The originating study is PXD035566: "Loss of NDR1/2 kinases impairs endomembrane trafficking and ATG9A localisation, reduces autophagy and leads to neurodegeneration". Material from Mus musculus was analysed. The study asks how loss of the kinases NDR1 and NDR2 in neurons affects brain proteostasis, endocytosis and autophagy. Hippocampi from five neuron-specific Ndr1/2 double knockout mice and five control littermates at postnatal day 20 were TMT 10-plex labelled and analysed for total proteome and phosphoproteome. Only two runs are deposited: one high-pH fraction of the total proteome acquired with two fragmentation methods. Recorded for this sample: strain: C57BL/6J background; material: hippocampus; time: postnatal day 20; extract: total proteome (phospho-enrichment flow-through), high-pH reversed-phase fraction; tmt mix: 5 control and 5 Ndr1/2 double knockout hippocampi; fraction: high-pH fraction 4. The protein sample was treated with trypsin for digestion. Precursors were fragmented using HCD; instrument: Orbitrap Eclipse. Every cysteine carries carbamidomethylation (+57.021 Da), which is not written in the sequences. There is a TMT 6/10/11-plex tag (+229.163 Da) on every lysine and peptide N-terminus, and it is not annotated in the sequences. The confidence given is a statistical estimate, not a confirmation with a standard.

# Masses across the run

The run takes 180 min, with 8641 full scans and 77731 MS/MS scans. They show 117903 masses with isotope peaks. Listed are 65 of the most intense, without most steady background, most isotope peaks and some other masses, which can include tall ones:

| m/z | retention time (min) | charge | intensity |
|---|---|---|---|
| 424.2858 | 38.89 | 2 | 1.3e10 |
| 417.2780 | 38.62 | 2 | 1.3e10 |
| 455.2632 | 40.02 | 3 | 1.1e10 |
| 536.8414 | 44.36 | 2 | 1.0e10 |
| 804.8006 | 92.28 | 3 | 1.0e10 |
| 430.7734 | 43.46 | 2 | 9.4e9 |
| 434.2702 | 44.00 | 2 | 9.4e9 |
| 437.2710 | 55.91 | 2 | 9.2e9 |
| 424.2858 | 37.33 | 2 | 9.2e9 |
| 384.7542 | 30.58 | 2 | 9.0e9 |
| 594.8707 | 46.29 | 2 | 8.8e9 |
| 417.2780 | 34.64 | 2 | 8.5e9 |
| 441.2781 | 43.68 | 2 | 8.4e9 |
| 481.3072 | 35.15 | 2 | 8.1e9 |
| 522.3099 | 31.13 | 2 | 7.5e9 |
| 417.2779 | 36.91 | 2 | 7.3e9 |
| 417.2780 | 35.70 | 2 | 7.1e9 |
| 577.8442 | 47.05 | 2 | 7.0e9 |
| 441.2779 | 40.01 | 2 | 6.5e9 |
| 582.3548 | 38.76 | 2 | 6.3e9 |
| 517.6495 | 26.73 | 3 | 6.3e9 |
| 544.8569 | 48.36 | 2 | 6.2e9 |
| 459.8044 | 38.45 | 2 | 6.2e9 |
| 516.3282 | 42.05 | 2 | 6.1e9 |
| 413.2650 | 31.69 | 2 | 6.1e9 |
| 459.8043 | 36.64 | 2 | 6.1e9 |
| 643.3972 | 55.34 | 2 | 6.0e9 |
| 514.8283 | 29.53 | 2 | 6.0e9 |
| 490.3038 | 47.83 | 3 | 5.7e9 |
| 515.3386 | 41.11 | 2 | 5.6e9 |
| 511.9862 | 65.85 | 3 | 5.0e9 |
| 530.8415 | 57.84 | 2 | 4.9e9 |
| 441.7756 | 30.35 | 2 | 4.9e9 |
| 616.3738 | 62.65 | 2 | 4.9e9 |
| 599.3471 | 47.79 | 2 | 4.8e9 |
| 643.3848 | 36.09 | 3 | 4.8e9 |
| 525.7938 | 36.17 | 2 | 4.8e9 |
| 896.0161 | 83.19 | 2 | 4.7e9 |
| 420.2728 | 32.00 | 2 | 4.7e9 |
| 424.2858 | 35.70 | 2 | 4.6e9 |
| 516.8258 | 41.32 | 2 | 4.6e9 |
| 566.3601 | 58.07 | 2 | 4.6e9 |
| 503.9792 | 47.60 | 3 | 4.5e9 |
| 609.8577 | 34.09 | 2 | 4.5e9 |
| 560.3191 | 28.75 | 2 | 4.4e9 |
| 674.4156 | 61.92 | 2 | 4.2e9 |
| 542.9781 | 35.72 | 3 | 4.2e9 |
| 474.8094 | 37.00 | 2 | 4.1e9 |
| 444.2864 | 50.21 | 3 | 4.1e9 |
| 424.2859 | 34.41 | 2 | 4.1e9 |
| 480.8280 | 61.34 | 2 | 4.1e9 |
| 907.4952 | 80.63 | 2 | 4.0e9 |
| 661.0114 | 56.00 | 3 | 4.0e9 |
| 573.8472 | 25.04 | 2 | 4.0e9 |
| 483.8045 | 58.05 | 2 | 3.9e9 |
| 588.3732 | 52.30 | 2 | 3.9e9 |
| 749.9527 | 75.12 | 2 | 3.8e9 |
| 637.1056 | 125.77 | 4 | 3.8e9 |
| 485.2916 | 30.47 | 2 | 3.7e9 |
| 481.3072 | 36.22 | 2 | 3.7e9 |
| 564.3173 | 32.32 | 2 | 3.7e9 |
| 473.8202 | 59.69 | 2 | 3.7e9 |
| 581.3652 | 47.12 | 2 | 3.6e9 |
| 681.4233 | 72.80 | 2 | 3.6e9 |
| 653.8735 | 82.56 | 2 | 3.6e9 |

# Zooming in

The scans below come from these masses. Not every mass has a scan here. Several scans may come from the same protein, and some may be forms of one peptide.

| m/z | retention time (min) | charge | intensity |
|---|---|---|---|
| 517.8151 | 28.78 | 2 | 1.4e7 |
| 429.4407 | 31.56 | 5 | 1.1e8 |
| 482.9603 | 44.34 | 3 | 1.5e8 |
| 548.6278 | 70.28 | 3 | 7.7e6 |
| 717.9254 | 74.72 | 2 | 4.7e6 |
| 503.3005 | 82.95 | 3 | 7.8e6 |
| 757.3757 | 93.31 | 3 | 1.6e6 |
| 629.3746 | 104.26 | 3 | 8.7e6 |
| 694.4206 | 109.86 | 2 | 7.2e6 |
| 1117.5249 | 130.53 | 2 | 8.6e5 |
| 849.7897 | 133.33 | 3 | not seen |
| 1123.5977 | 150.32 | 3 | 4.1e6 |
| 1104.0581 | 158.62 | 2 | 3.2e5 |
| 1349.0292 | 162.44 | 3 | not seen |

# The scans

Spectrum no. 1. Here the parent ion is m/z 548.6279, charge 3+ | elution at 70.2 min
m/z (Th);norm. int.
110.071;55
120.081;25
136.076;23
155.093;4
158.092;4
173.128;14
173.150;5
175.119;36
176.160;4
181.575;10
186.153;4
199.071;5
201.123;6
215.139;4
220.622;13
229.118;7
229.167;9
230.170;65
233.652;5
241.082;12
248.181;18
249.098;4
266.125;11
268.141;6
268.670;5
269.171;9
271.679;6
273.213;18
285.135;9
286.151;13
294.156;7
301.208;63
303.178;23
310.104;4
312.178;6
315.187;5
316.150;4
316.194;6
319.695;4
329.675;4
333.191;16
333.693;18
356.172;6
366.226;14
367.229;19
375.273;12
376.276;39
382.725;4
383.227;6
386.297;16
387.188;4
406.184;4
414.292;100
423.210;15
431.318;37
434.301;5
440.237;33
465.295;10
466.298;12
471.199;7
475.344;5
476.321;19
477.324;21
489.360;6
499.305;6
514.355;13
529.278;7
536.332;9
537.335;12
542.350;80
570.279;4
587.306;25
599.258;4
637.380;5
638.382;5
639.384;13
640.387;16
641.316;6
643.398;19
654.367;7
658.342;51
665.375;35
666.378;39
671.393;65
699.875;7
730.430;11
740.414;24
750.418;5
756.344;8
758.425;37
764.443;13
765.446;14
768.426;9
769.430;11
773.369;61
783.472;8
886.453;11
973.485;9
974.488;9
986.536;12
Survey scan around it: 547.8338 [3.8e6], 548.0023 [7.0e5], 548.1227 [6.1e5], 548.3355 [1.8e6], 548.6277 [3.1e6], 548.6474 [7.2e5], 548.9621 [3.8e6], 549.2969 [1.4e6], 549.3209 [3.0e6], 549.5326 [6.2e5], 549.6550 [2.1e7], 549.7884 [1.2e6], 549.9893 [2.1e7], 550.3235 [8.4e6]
Fragment matches:
y1 175.119
y2 303.178
y3 440.237
y3++ 220.622
y4 587.306
y4++ 294.156
y5 658.342
y5++ 329.675
y6 773.369
y6++ 387.188
y7 886.453
y8 973.485
b1 301.208
b2 414.292
b3 542.350
b4 671.393
b5 758.425
b7 986.536
y1-NH3 158.092
y2-NH3 286.151
y3-NH3 423.210
y4-NH3 570.279
y5-NH3 641.316
y6-NH3 756.344
b4-NH3 654.367
b5-H2O 740.414
a1 273.213
a2 386.297
a3 514.355
a4 643.398
a5 730.430
int(SI-CO) 173.128
int(SI) 201.123
int(ID) 229.118
int(HQ) 266.125
int(FH) 285.135
int(SID) 316.150
int(AFH) 356.172
int(DAFH) 471.199
Imm-H 110.071
Imm-F 120.081
whole tag 230.170
y8 M+1 974.488
Peptide call: ALQESIDAFHQR
Probability correct: 0.99
From: FYVE, RhoGEF and PH domain-containing protein 4 (Fgd4, Q91ZT5)

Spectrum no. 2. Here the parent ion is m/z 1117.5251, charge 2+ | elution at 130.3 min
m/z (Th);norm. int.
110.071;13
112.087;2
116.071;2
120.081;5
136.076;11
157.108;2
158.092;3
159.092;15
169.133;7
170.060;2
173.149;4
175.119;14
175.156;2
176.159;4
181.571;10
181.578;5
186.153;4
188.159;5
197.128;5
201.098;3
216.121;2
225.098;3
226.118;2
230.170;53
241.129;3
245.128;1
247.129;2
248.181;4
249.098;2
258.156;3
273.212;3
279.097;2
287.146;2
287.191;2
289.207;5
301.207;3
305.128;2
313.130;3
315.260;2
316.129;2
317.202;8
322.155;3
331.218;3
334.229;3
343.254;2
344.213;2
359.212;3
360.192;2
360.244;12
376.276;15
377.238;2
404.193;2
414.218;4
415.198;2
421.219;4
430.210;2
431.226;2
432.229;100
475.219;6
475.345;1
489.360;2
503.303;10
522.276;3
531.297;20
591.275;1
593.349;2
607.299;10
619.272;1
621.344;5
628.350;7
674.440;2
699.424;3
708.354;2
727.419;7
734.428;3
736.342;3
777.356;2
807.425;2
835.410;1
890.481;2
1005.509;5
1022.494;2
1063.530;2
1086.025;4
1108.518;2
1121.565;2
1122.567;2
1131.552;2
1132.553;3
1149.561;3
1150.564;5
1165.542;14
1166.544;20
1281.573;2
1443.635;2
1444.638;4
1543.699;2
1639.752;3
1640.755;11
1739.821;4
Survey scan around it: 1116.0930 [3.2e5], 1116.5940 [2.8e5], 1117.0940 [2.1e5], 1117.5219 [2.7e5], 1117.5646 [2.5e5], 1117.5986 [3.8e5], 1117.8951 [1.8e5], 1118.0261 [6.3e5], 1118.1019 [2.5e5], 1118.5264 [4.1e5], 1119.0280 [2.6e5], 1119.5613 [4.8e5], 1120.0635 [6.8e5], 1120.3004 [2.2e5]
Fragment matches:
y1 175.119
y2 322.155
b1 317.202
b2 432.229
b3 531.297
b4 628.350
b5 727.419
b6 890.481
b7 1005.509
b9 1149.561
y1-H2O 157.108
y1-NH3 158.092
y2-CH4SO 258.156
y2-NH3 305.128
y3-CH4SO 421.219
y4-CH4SO 607.299
y5-CH4SO 736.342
y6-CH4SO 835.410
y9-CH4SO 1165.542
y11-CH4SO 1443.635
y13-CH4SO 1639.752
b2-H2O 414.218
b9-H2O 1131.552
a1 289.207
a3 503.303
a5 699.424
a9 1121.565
precursor-H2O++ 1108.518
int(PVY) 360.192
int(WVE) 415.198
int(GSWV) 430.210
int(PVYD) 475.219
int(PVYDGS) 619.272
Imm-R-NH3 112.087
Imm-Y 136.076
Imm-W 159.092
whole tag 230.170
b9-H2O M+1 1132.553
b9 M+1 1150.564
Peptide call: SDVPVYDGSWVEWYM[Oxidation]R
Probability correct: 0.99
From: 3-mercaptopyruvate sulfurtransferase (Mpst, Q99J99)

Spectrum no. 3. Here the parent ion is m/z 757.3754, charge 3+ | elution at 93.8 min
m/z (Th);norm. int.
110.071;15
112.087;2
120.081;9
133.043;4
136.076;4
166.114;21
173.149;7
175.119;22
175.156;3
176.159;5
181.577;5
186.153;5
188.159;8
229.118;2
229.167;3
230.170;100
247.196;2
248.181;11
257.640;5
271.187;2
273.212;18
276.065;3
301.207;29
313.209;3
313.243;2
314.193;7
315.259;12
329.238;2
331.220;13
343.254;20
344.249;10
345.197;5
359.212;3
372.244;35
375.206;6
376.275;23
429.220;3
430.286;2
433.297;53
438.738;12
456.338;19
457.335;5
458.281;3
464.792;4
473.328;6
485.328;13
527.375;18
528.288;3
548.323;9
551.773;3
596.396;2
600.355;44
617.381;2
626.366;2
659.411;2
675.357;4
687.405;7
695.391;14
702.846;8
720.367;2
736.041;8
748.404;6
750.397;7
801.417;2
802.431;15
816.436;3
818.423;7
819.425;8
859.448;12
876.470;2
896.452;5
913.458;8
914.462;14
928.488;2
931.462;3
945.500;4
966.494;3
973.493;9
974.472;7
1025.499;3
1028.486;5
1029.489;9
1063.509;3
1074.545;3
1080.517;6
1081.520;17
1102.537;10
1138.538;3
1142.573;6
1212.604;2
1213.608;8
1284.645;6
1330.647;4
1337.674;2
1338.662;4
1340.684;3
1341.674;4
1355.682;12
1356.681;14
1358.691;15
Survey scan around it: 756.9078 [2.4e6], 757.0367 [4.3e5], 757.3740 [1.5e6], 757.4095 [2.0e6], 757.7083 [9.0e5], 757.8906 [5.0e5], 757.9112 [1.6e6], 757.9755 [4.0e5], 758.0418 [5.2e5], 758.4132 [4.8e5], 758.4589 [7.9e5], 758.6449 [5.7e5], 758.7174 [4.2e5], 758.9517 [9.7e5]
Fragment matches:
y1 175.119
y2 331.220
y2++ 166.114
b1 343.254
b2 456.338
b3 527.375
b4 687.405
b5 802.431
b6 859.448
b7 973.493
b8 1102.537
b10 1330.647
y2-H2O 313.209
y2-NH3 314.193
y3-NH3 429.220
y4-NH3 528.288
y5-NH3 675.357
y7-CH4SO 876.470
a1 315.259
a4 659.411
a7 945.500
a8 1074.545
precursor-CH4SO+++ 736.041
Imm-R-NH3 112.087
Imm-F 120.081
Imm-C(cam) 133.043
whole tag 230.170
Peptide call: LLACDGNEIDTM[Oxidation]FVDRR
Probability correct: 0.99
From: Phosphatidylserine lipase ABHD16A (Abhd16a, Q9Z1Q2)

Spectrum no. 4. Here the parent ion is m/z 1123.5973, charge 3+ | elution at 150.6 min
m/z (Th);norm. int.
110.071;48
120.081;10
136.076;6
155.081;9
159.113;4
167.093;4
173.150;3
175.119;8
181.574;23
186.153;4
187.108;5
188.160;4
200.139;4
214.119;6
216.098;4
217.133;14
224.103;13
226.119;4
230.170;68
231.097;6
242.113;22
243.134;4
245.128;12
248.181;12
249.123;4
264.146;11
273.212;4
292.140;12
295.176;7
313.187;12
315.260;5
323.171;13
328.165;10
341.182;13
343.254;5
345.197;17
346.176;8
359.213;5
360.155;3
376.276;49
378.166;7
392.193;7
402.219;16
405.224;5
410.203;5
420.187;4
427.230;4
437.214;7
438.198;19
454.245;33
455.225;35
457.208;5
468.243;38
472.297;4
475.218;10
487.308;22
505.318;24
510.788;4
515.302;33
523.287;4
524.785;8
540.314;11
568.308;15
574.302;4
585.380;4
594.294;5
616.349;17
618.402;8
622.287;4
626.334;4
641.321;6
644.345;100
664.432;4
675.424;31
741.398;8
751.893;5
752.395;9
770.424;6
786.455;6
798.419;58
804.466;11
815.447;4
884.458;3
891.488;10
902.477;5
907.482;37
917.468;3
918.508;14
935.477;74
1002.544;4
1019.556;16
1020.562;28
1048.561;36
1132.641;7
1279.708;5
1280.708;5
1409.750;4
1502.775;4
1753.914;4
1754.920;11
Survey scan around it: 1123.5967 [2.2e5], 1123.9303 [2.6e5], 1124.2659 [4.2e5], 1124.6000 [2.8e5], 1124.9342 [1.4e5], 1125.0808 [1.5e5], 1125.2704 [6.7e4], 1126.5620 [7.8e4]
Fragment matches:
y1 376.276
y2 505.318
y3 618.402
y4 675.424
y5 804.466
y6 918.508
y7 1019.556
y8 1132.641
y9 1279.708
y13 1753.914
b1 345.197
b2 402.219
b3 515.302
b4 644.345
b5 741.398
b6 798.419
b7 935.477
b7++ 468.243
b8 1048.561
b8++ 524.785
b13 1502.775
b13++ 751.893
y5-H2O 786.455
b4-H2O 626.334
b7-H2O 917.468
a3 487.308
a4 616.349
a6 770.424
a7 907.482
a8 1020.562
int(PG) 155.081
int(SV-CO) 159.113
int(SV) 187.108
int(VN) 214.119
int(TN) 216.098
int(PF-CO) 217.133
int(PGS-H2O) 224.103
int(TE) 231.097
int(PGS) 242.113
int(IE) 243.134
int(PF) 245.128
int(FT) 249.123
int(PGH) 292.140
int(PFT-H2O) 328.165
int(PGSV) 341.182
int(PFT) 346.176
int(FTE-H2O) 360.155
int(FTE) 378.166
int(PGHI) 405.224
int(PGSVN) 455.225
int(PFTE) 475.218
int(PGSVNI) 568.308
int(PFTEF) 622.287
Imm-H 110.071
Imm-F 120.081
whole tag 230.170
y9 M+1 1280.708
Peptide call: DGIEPGHIPGSVNIPFTEFLTNEGLEK
Probability correct: 0.99
From: 3-mercaptopyruvate sulfurtransferase (Mpst, Q99J99)

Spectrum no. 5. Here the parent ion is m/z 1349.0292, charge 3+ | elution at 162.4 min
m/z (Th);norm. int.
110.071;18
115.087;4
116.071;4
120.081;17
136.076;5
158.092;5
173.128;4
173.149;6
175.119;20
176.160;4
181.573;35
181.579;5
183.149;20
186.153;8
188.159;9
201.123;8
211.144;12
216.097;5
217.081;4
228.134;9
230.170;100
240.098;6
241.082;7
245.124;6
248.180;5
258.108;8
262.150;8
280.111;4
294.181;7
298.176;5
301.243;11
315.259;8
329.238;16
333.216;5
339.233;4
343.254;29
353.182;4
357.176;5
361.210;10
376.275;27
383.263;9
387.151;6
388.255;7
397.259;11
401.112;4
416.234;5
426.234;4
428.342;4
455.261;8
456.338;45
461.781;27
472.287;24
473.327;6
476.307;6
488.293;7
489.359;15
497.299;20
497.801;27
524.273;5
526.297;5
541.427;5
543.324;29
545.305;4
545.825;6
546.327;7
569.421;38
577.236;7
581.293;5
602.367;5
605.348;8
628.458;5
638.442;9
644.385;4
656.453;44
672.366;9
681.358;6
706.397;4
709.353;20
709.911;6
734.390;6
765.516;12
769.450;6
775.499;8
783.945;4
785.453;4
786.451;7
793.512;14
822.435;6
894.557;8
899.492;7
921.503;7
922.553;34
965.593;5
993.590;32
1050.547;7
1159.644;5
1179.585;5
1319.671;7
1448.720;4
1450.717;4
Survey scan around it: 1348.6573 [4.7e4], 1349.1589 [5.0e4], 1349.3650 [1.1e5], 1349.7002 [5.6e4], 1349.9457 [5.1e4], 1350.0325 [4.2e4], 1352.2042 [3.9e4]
Fragment matches:
y1 175.119
y2 262.150
y4 472.287
y5 543.324
y6 672.366
y7 785.453
y8 899.492
y10 1159.644
y11 1319.671
y12 1448.720
b1 343.254
b2 456.338
b3 569.421
b4 656.453
b5 793.512
b5++ 397.259
b6 922.553
b6++ 461.781
b7 993.590
b7++ 497.299
b8++ 545.825
b9++ 602.367
b12++ 709.911
y1-NH3 158.092
y2-NH3 245.124
y4-NH3 455.261
y4-NH3++ 228.134
y5-NH3 526.297
b4-H2O 638.442
b5-H2O 775.499
b5-H2O++ 388.255
b7-H2O++ 488.293
a1 315.259
a2 428.342
a3 541.427
a4 628.458
a5 765.516
a6 894.557
a7 965.593
int(IS-CO) 173.128
int(PL-CO) 183.149
int(IS) 201.123
int(PL) 211.144
int(TGG) 216.097
int(SE) 217.081
int(QE-H2O) 240.098
int(QE) 258.108
int(PIS) 298.176
int(VQE) 357.176
int(QEE) 387.151
int(PLTGG) 426.234
Imm-H 110.071
Imm-F 120.081
whole tag 230.170
b8++ M+1 546.327
Peptide call: LLISHEAPLTGGFASEISSTVQEECFLNLEAPISR
Probability correct: 0.99
From: 2-oxoisovalerate dehydrogenase subunit beta, mitochondrial (Bckdhb, Q6P3A8)

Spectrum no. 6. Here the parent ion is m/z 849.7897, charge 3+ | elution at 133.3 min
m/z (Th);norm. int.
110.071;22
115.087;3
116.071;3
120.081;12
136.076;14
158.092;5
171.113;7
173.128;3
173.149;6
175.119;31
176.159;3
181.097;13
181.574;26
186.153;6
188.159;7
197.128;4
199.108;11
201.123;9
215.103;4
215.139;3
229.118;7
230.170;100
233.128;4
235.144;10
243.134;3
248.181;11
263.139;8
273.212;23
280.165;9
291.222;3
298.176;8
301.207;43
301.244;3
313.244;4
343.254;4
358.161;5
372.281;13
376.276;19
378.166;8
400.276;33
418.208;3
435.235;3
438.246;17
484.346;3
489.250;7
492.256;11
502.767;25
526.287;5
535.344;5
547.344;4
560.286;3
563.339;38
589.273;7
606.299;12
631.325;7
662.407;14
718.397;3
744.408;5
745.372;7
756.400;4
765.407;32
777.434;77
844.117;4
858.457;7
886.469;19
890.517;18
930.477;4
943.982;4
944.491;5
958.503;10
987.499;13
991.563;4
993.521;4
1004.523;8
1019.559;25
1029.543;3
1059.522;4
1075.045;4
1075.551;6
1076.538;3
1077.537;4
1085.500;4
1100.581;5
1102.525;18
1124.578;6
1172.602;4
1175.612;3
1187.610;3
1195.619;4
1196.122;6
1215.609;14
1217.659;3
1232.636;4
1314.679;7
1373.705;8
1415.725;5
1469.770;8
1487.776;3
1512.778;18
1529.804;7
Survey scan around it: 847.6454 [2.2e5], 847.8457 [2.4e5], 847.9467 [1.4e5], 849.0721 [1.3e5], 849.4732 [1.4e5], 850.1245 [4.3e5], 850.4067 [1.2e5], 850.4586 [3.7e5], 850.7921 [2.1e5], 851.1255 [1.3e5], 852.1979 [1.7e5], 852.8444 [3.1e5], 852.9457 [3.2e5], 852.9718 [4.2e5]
Fragment matches: none
Peptide call: no reliable match

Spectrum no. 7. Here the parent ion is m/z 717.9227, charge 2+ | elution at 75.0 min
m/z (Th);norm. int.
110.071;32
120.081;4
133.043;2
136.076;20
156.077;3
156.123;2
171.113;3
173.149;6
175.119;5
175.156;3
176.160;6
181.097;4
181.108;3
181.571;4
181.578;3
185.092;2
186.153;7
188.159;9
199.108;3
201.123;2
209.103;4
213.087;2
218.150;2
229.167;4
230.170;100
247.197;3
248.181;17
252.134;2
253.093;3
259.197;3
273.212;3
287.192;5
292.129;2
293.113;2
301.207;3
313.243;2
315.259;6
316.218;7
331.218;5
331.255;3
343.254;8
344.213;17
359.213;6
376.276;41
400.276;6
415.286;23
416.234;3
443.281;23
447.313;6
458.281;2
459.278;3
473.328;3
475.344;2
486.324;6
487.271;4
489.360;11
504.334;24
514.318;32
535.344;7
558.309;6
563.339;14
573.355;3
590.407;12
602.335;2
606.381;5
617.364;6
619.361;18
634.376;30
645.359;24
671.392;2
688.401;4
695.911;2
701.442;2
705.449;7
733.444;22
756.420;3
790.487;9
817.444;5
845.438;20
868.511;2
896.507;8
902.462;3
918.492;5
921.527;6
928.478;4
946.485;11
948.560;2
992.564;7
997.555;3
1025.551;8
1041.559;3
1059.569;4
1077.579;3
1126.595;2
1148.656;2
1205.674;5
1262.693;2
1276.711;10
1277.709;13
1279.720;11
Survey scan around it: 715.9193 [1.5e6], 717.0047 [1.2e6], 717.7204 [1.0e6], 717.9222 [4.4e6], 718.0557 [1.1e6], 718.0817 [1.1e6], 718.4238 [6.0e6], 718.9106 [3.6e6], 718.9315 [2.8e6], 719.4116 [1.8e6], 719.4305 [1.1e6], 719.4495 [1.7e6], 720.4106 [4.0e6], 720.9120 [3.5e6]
Fragment matches:
y1 376.276
y2 489.360
y3 590.407
y5 790.487
y6 921.527
y7 992.564
y9 1148.656
b1 287.192
b2 344.213
b3 443.281
b4 514.318
b5 645.359
b7 845.438
b8 946.485
b9 1059.569
y4-H2O 701.442
b8-H2O 928.478
b9-H2O 1041.559
a1 259.197
a2 316.218
a3 415.286
a4 486.324
a5 617.364
a7 817.444
a8 918.492
whole tag 230.170
Peptide call: GGVAMAETLK
Probability correct: 0.99
From: Ran GTPase-activating protein 1 (Rangap1, P46061)

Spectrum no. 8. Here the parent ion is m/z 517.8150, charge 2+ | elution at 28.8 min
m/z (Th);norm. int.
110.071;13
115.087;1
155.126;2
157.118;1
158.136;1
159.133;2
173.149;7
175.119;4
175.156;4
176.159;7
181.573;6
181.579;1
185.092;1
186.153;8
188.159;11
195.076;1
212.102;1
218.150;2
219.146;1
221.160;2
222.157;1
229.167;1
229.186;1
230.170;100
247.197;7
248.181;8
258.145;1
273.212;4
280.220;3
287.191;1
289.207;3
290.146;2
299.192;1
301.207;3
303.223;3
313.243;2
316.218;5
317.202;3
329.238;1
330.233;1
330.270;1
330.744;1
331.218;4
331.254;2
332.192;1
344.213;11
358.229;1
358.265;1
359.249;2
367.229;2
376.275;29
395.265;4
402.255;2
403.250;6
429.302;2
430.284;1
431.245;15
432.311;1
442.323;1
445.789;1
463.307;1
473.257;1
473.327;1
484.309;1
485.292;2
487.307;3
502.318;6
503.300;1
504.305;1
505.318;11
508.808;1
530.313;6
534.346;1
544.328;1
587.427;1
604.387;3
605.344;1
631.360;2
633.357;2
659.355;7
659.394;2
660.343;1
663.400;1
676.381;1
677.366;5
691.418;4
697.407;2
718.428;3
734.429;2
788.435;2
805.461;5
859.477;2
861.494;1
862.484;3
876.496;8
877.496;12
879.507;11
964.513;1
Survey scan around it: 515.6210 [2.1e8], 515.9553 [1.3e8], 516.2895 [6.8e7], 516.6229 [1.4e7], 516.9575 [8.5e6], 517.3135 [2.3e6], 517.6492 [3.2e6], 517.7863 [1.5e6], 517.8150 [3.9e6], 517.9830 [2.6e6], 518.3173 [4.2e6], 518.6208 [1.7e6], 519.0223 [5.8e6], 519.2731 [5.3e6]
Fragment matches: none
Peptide call: no peptide assigned

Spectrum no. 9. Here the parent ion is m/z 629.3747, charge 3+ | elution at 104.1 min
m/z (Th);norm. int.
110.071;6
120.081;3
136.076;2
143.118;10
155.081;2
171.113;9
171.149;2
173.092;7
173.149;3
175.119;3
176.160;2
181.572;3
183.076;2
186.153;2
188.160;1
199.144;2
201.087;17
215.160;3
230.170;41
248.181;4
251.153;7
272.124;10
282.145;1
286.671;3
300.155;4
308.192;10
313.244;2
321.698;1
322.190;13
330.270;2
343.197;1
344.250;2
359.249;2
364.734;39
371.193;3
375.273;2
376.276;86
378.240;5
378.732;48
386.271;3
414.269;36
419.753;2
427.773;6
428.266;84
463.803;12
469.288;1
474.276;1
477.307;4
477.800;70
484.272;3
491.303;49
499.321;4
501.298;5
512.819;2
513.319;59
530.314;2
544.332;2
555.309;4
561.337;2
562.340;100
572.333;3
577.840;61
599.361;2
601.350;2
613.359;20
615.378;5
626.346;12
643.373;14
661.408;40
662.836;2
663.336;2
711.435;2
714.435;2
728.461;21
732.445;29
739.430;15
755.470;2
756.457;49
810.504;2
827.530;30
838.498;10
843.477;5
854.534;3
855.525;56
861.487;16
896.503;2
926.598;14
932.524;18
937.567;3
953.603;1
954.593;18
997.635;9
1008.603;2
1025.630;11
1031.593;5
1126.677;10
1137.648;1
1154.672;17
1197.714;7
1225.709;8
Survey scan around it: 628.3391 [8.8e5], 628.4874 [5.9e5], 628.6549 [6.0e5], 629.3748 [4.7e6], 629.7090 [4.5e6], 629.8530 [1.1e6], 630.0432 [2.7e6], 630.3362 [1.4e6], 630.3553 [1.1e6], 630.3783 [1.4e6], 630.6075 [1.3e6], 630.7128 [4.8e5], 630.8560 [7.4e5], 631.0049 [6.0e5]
Fragment matches:
y1 376.276
y2 491.303
y3 562.340
y4 661.408
y5 732.445
y6 861.487
y7 932.524
y8 1031.593
b1 386.271
b2 501.298
b2++ 251.153
b3 572.333
b3++ 286.671
b4 643.373
b4++ 322.190
b5 756.457
b5++ 378.732
b6 855.525
b6++ 428.266
b7 954.593
b7++ 477.800
b8 1025.630
b8++ 513.319
b9 1154.672
b9++ 577.840
b10 1225.709
b10++ 613.359
y1-NH3 359.249
y2-NH3 474.276
y3-H2O 544.332
y5-H2O 714.435
y6-H2O 843.477
b2-NH3 484.272
b3-NH3 555.309
b4-NH3 626.346
b5-NH3 739.430
b6-NH3 838.498
b6-NH3++ 419.753
b7-NH3 937.567
b7-NH3++ 469.288
b8-NH3 1008.603
b9-NH3 1137.648
a4 615.378
a5 728.461
a6 827.530
a7 926.598
a8 997.635
a9 1126.677
a10 1197.714
int(VA-CO) 143.118
int(VA) 171.113
int(VV-CO) 171.149
int(AE-CO) 173.092
int(AE-H2O) 183.076
int(VV) 199.144
int(AE) 201.087
int(AEA) 272.124
int(VAE-H2O) 282.145
int(VAE) 300.155
int(DAAL) 371.193
whole tag 230.170
Peptide call: RDAALVVAEAVADK
Probability correct: 0.99
From: Ran GTPase-activating protein 1 (Rangap1, P46061)

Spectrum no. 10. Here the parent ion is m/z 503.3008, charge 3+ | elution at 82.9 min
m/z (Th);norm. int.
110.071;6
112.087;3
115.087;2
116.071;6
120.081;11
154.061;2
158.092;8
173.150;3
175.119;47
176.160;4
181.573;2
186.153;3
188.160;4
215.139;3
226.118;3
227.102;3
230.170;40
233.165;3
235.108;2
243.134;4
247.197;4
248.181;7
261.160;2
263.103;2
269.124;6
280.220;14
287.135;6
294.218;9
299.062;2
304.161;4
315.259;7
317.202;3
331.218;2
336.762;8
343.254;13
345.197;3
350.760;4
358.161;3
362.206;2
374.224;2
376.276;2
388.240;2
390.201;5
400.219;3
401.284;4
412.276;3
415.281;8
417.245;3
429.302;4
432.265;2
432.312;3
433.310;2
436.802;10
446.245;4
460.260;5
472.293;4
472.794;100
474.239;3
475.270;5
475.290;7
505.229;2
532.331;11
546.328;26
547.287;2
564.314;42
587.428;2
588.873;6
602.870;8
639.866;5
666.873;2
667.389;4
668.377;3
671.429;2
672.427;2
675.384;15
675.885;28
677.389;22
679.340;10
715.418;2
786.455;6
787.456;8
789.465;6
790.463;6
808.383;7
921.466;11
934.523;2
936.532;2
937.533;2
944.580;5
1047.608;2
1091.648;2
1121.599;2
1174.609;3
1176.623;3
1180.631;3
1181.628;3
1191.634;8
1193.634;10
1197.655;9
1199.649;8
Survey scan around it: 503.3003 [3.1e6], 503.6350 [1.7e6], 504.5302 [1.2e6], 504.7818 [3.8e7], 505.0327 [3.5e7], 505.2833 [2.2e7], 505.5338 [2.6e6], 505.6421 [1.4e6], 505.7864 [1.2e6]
Fragment matches:
y1 175.119
y2 304.161
y3 417.245
y4 564.314
y5 679.340
y6 808.383
y7 921.466
b1 587.428
b1++ 294.218
b2++ 350.760
b3++ 415.281
b4 944.580
b4++ 472.794
b5 1091.648
b5++ 546.328
b6++ 602.870
b7++ 667.389
y1-NH3 158.092
y2-NH3 287.135
y3-NH3 400.219
y4-NH3 547.287
int(IE-CO) 215.139
int(FL-CO) 233.165
int(DF-CO) 235.108
int(IE) 243.134
int(FL) 261.160
int(DF) 263.103
int(IED) 358.161
int(FLE) 390.201
int(IEDF) 505.229
Imm-R-NH3 112.087
Imm-F 120.081
whole tag 230.170
Peptide call: KIEDFLER
Probability correct: 0.99
From: Small ribosomal subunit protein uS4 (Rps9, Q6ZWN5)

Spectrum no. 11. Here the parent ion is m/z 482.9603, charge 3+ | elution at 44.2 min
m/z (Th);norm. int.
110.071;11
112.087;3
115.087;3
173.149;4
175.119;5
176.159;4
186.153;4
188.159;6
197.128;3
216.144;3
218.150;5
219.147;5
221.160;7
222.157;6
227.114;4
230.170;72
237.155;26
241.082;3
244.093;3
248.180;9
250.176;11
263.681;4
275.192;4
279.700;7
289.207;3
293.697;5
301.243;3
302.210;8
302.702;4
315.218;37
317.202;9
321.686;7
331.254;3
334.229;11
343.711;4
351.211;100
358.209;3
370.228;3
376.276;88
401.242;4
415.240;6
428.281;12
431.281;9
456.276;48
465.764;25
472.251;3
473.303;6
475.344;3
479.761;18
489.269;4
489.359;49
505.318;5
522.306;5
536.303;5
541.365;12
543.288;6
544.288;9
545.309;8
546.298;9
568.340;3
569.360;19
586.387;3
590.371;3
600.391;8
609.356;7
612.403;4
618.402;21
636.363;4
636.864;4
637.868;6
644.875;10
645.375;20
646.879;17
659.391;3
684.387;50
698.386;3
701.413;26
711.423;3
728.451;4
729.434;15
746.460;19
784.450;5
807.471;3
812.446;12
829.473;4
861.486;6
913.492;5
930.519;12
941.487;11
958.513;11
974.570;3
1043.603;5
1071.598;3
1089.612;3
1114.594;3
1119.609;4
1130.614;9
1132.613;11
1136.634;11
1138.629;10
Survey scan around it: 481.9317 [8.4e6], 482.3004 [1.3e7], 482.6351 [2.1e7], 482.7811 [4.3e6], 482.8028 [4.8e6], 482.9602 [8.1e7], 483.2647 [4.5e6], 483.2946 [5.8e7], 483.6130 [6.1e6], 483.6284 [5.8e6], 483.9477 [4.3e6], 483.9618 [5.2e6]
Fragment matches:
y1 376.276
y2 489.359
y3 618.402
y4 746.460
y5 861.486
y6 974.570
b1 317.202
b2 473.303
b2++ 237.155
b3 586.387
b3++ 293.697
b4 701.413
b4++ 351.211
b5 829.473
b5++ 415.240
b6 958.513
b6++ 479.761
b7 1071.598
b7++ 536.303
y3-H2O 600.391
y4-H2O 728.451
y4-NH3 729.434
b2-NH3 456.276
b3-NH3 569.360
b4-NH3 684.387
b5-NH3 812.446
b6-NH3 941.487
a1 289.207
a6 930.519
a7 1043.603
int(DQ) 244.093
Imm-R-NH3 112.087
whole tag 230.170
Peptide call: SRLDQELK
Probability correct: 0.99
From: Small ribosomal subunit protein uS4 (Rps9, Q6ZWN5)

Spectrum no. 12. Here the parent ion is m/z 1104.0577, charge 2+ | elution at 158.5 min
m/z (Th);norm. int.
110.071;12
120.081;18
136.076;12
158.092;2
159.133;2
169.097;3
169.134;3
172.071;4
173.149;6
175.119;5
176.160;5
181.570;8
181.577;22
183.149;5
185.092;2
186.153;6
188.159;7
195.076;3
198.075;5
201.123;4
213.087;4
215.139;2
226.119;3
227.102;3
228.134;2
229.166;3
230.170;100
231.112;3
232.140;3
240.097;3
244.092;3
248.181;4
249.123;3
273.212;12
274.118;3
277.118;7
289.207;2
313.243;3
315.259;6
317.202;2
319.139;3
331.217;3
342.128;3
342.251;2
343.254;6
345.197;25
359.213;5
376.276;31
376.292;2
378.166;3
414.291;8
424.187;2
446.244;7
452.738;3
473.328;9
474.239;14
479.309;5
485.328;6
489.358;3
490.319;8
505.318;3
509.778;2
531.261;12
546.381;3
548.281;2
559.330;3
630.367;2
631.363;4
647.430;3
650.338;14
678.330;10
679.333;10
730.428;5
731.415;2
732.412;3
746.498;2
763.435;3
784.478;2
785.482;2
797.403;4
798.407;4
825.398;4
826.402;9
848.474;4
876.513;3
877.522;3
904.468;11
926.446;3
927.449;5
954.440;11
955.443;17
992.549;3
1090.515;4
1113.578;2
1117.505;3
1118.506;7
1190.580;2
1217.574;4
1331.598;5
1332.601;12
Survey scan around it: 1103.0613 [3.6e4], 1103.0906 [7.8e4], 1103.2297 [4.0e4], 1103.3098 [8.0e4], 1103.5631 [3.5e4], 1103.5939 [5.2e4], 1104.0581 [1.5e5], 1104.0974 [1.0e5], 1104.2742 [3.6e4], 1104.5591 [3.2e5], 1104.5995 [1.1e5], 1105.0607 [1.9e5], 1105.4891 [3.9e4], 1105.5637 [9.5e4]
Fragment matches:
y1 376.276
y2 490.319
y4 763.435
y5 876.513
b1 345.197
b2 474.239
b3 531.261
b4 678.330
b5 825.398
b6 954.440
b7 1117.505
b9 1331.598
a1 317.202
a2 446.244
a4 650.338
a5 797.403
a6 926.446
int(YVD) 378.166
int(FFE) 424.187
Imm-F 120.081
Imm-Y 136.076
whole tag 230.170
a5 M+1 798.407
y5 M+1 877.522
Peptide call: DEGFFEYVDILCNK
Probability correct: 0.99
From: Sphingomyelin synthase-related protein 1 (Samd8, Q9DA37)

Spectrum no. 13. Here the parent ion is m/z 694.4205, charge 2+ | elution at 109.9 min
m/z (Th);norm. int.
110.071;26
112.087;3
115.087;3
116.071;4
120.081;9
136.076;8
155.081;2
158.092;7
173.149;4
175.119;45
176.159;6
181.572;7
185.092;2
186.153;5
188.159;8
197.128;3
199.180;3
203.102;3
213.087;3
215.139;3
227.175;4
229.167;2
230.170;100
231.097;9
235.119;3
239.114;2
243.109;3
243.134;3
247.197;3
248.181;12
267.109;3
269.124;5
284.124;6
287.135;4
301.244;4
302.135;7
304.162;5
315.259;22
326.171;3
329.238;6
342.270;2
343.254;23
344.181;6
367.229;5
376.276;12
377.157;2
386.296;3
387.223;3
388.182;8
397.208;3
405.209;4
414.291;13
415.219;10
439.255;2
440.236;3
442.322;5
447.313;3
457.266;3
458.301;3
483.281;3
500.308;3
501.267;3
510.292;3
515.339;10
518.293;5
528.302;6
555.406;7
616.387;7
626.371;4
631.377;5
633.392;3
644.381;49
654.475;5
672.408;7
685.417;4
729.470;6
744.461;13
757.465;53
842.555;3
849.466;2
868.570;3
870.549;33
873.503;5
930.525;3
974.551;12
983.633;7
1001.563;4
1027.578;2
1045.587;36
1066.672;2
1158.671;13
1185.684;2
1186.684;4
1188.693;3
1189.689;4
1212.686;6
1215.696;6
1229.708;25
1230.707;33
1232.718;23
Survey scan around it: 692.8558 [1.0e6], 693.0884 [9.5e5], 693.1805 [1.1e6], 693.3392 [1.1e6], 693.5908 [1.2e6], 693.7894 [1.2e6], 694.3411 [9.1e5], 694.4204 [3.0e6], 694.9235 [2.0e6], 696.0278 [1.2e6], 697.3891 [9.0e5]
Fragment matches:
y1 175.119
y2 304.162
y3 405.209
y4 518.293
y5 631.377
y6 744.461
y7 873.503
y8 974.551
y9 1045.587
b1 343.254
b2 414.291
b3 515.339
b4 644.381
b5 757.465
b6 870.549
b7 983.633
y1-NH3 158.092
y2-NH3 287.135
y3-NH3 388.182
y4-NH3 501.267
y9-H2O 1027.578
b4-H2O 626.371
b8-H2O 1066.672
a1 315.259
a2 386.296
a4 616.387
a5 729.470
a6 842.555
precursor-H2O++ 685.417
int(LT-H2O) 197.128
int(LL-CO) 199.180
int(TE-CO) 203.102
int(TE-H2O) 213.087
int(LT) 215.139
int(LL) 227.175
int(TE) 231.097
int(EL) 243.134
int(ATE-H2O) 284.124
int(ATE) 302.135
int(TEL-H2O) 326.171
int(TEL) 344.181
int(ATEL) 415.219
int(TELL) 457.266
Imm-R-NH3 112.087
whole tag 230.170
Peptide call: IATELLLTER
Probability correct: 0.99
From: FYVE, RhoGEF and PH domain-containing protein 4 (Fgd4, Q91ZT5)

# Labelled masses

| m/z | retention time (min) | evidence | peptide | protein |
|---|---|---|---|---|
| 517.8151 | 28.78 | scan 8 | not assigned | - |
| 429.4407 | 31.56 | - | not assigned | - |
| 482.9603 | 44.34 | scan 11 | SRLDQELK | Rps9 |
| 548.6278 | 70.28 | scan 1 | ALQESIDAFHQR | Fgd4 |
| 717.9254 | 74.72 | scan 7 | GGVAMAETLK | Rangap1 |
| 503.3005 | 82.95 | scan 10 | KIEDFLER | Rps9 |
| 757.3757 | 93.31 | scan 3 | LLACDGNEIDTM[Oxidation]FVDRR | Abhd16a |
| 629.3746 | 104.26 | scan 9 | RDAALVVAEAVADK | Rangap1 |
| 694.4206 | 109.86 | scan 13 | IATELLLTER | Fgd4 |
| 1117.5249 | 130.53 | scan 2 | SDVPVYDGSWVEWYM[Oxidation]R | Mpst |
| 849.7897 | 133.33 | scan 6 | not assigned | - |
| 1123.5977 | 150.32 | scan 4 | DGIEPGHIPGSVNIPFTEFLTNEGLEK | Mpst |
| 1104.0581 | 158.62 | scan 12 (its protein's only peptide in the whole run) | DEGFFEYVDILCNK | Samd8 (rests on one peptide) |
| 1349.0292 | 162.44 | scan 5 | LLISHEAPLTGGFASEISSTVQEECFLNLEAPISR | Bckdhb |

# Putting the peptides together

- Scans 1 and 13: 2 peptides of FYVE, RhoGEF and PH domain-containing protein 4 (Fgd4, Q91ZT5). These scans cover residues 210-219 and 515-526 of its 766 residues.
- Scans 2 and 4: 2 peptides of 3-mercaptopyruvate sulfurtransferase (Mpst, Q99J99). These scans cover residues 198-224 and 267-282 of its 297 residues.
- Scans 7 and 9: 2 peptides of Ran GTPase-activating protein 1 (Rangap1, P46061). These scans cover residues 252-261 and 307-320 of its 589 residues.
- Scans 10 and 11: 2 peptides of Small ribosomal subunit protein uS4 (Rps9, Q6ZWN5). These scans cover residues 23-30 and 101-108 of its 194 residues.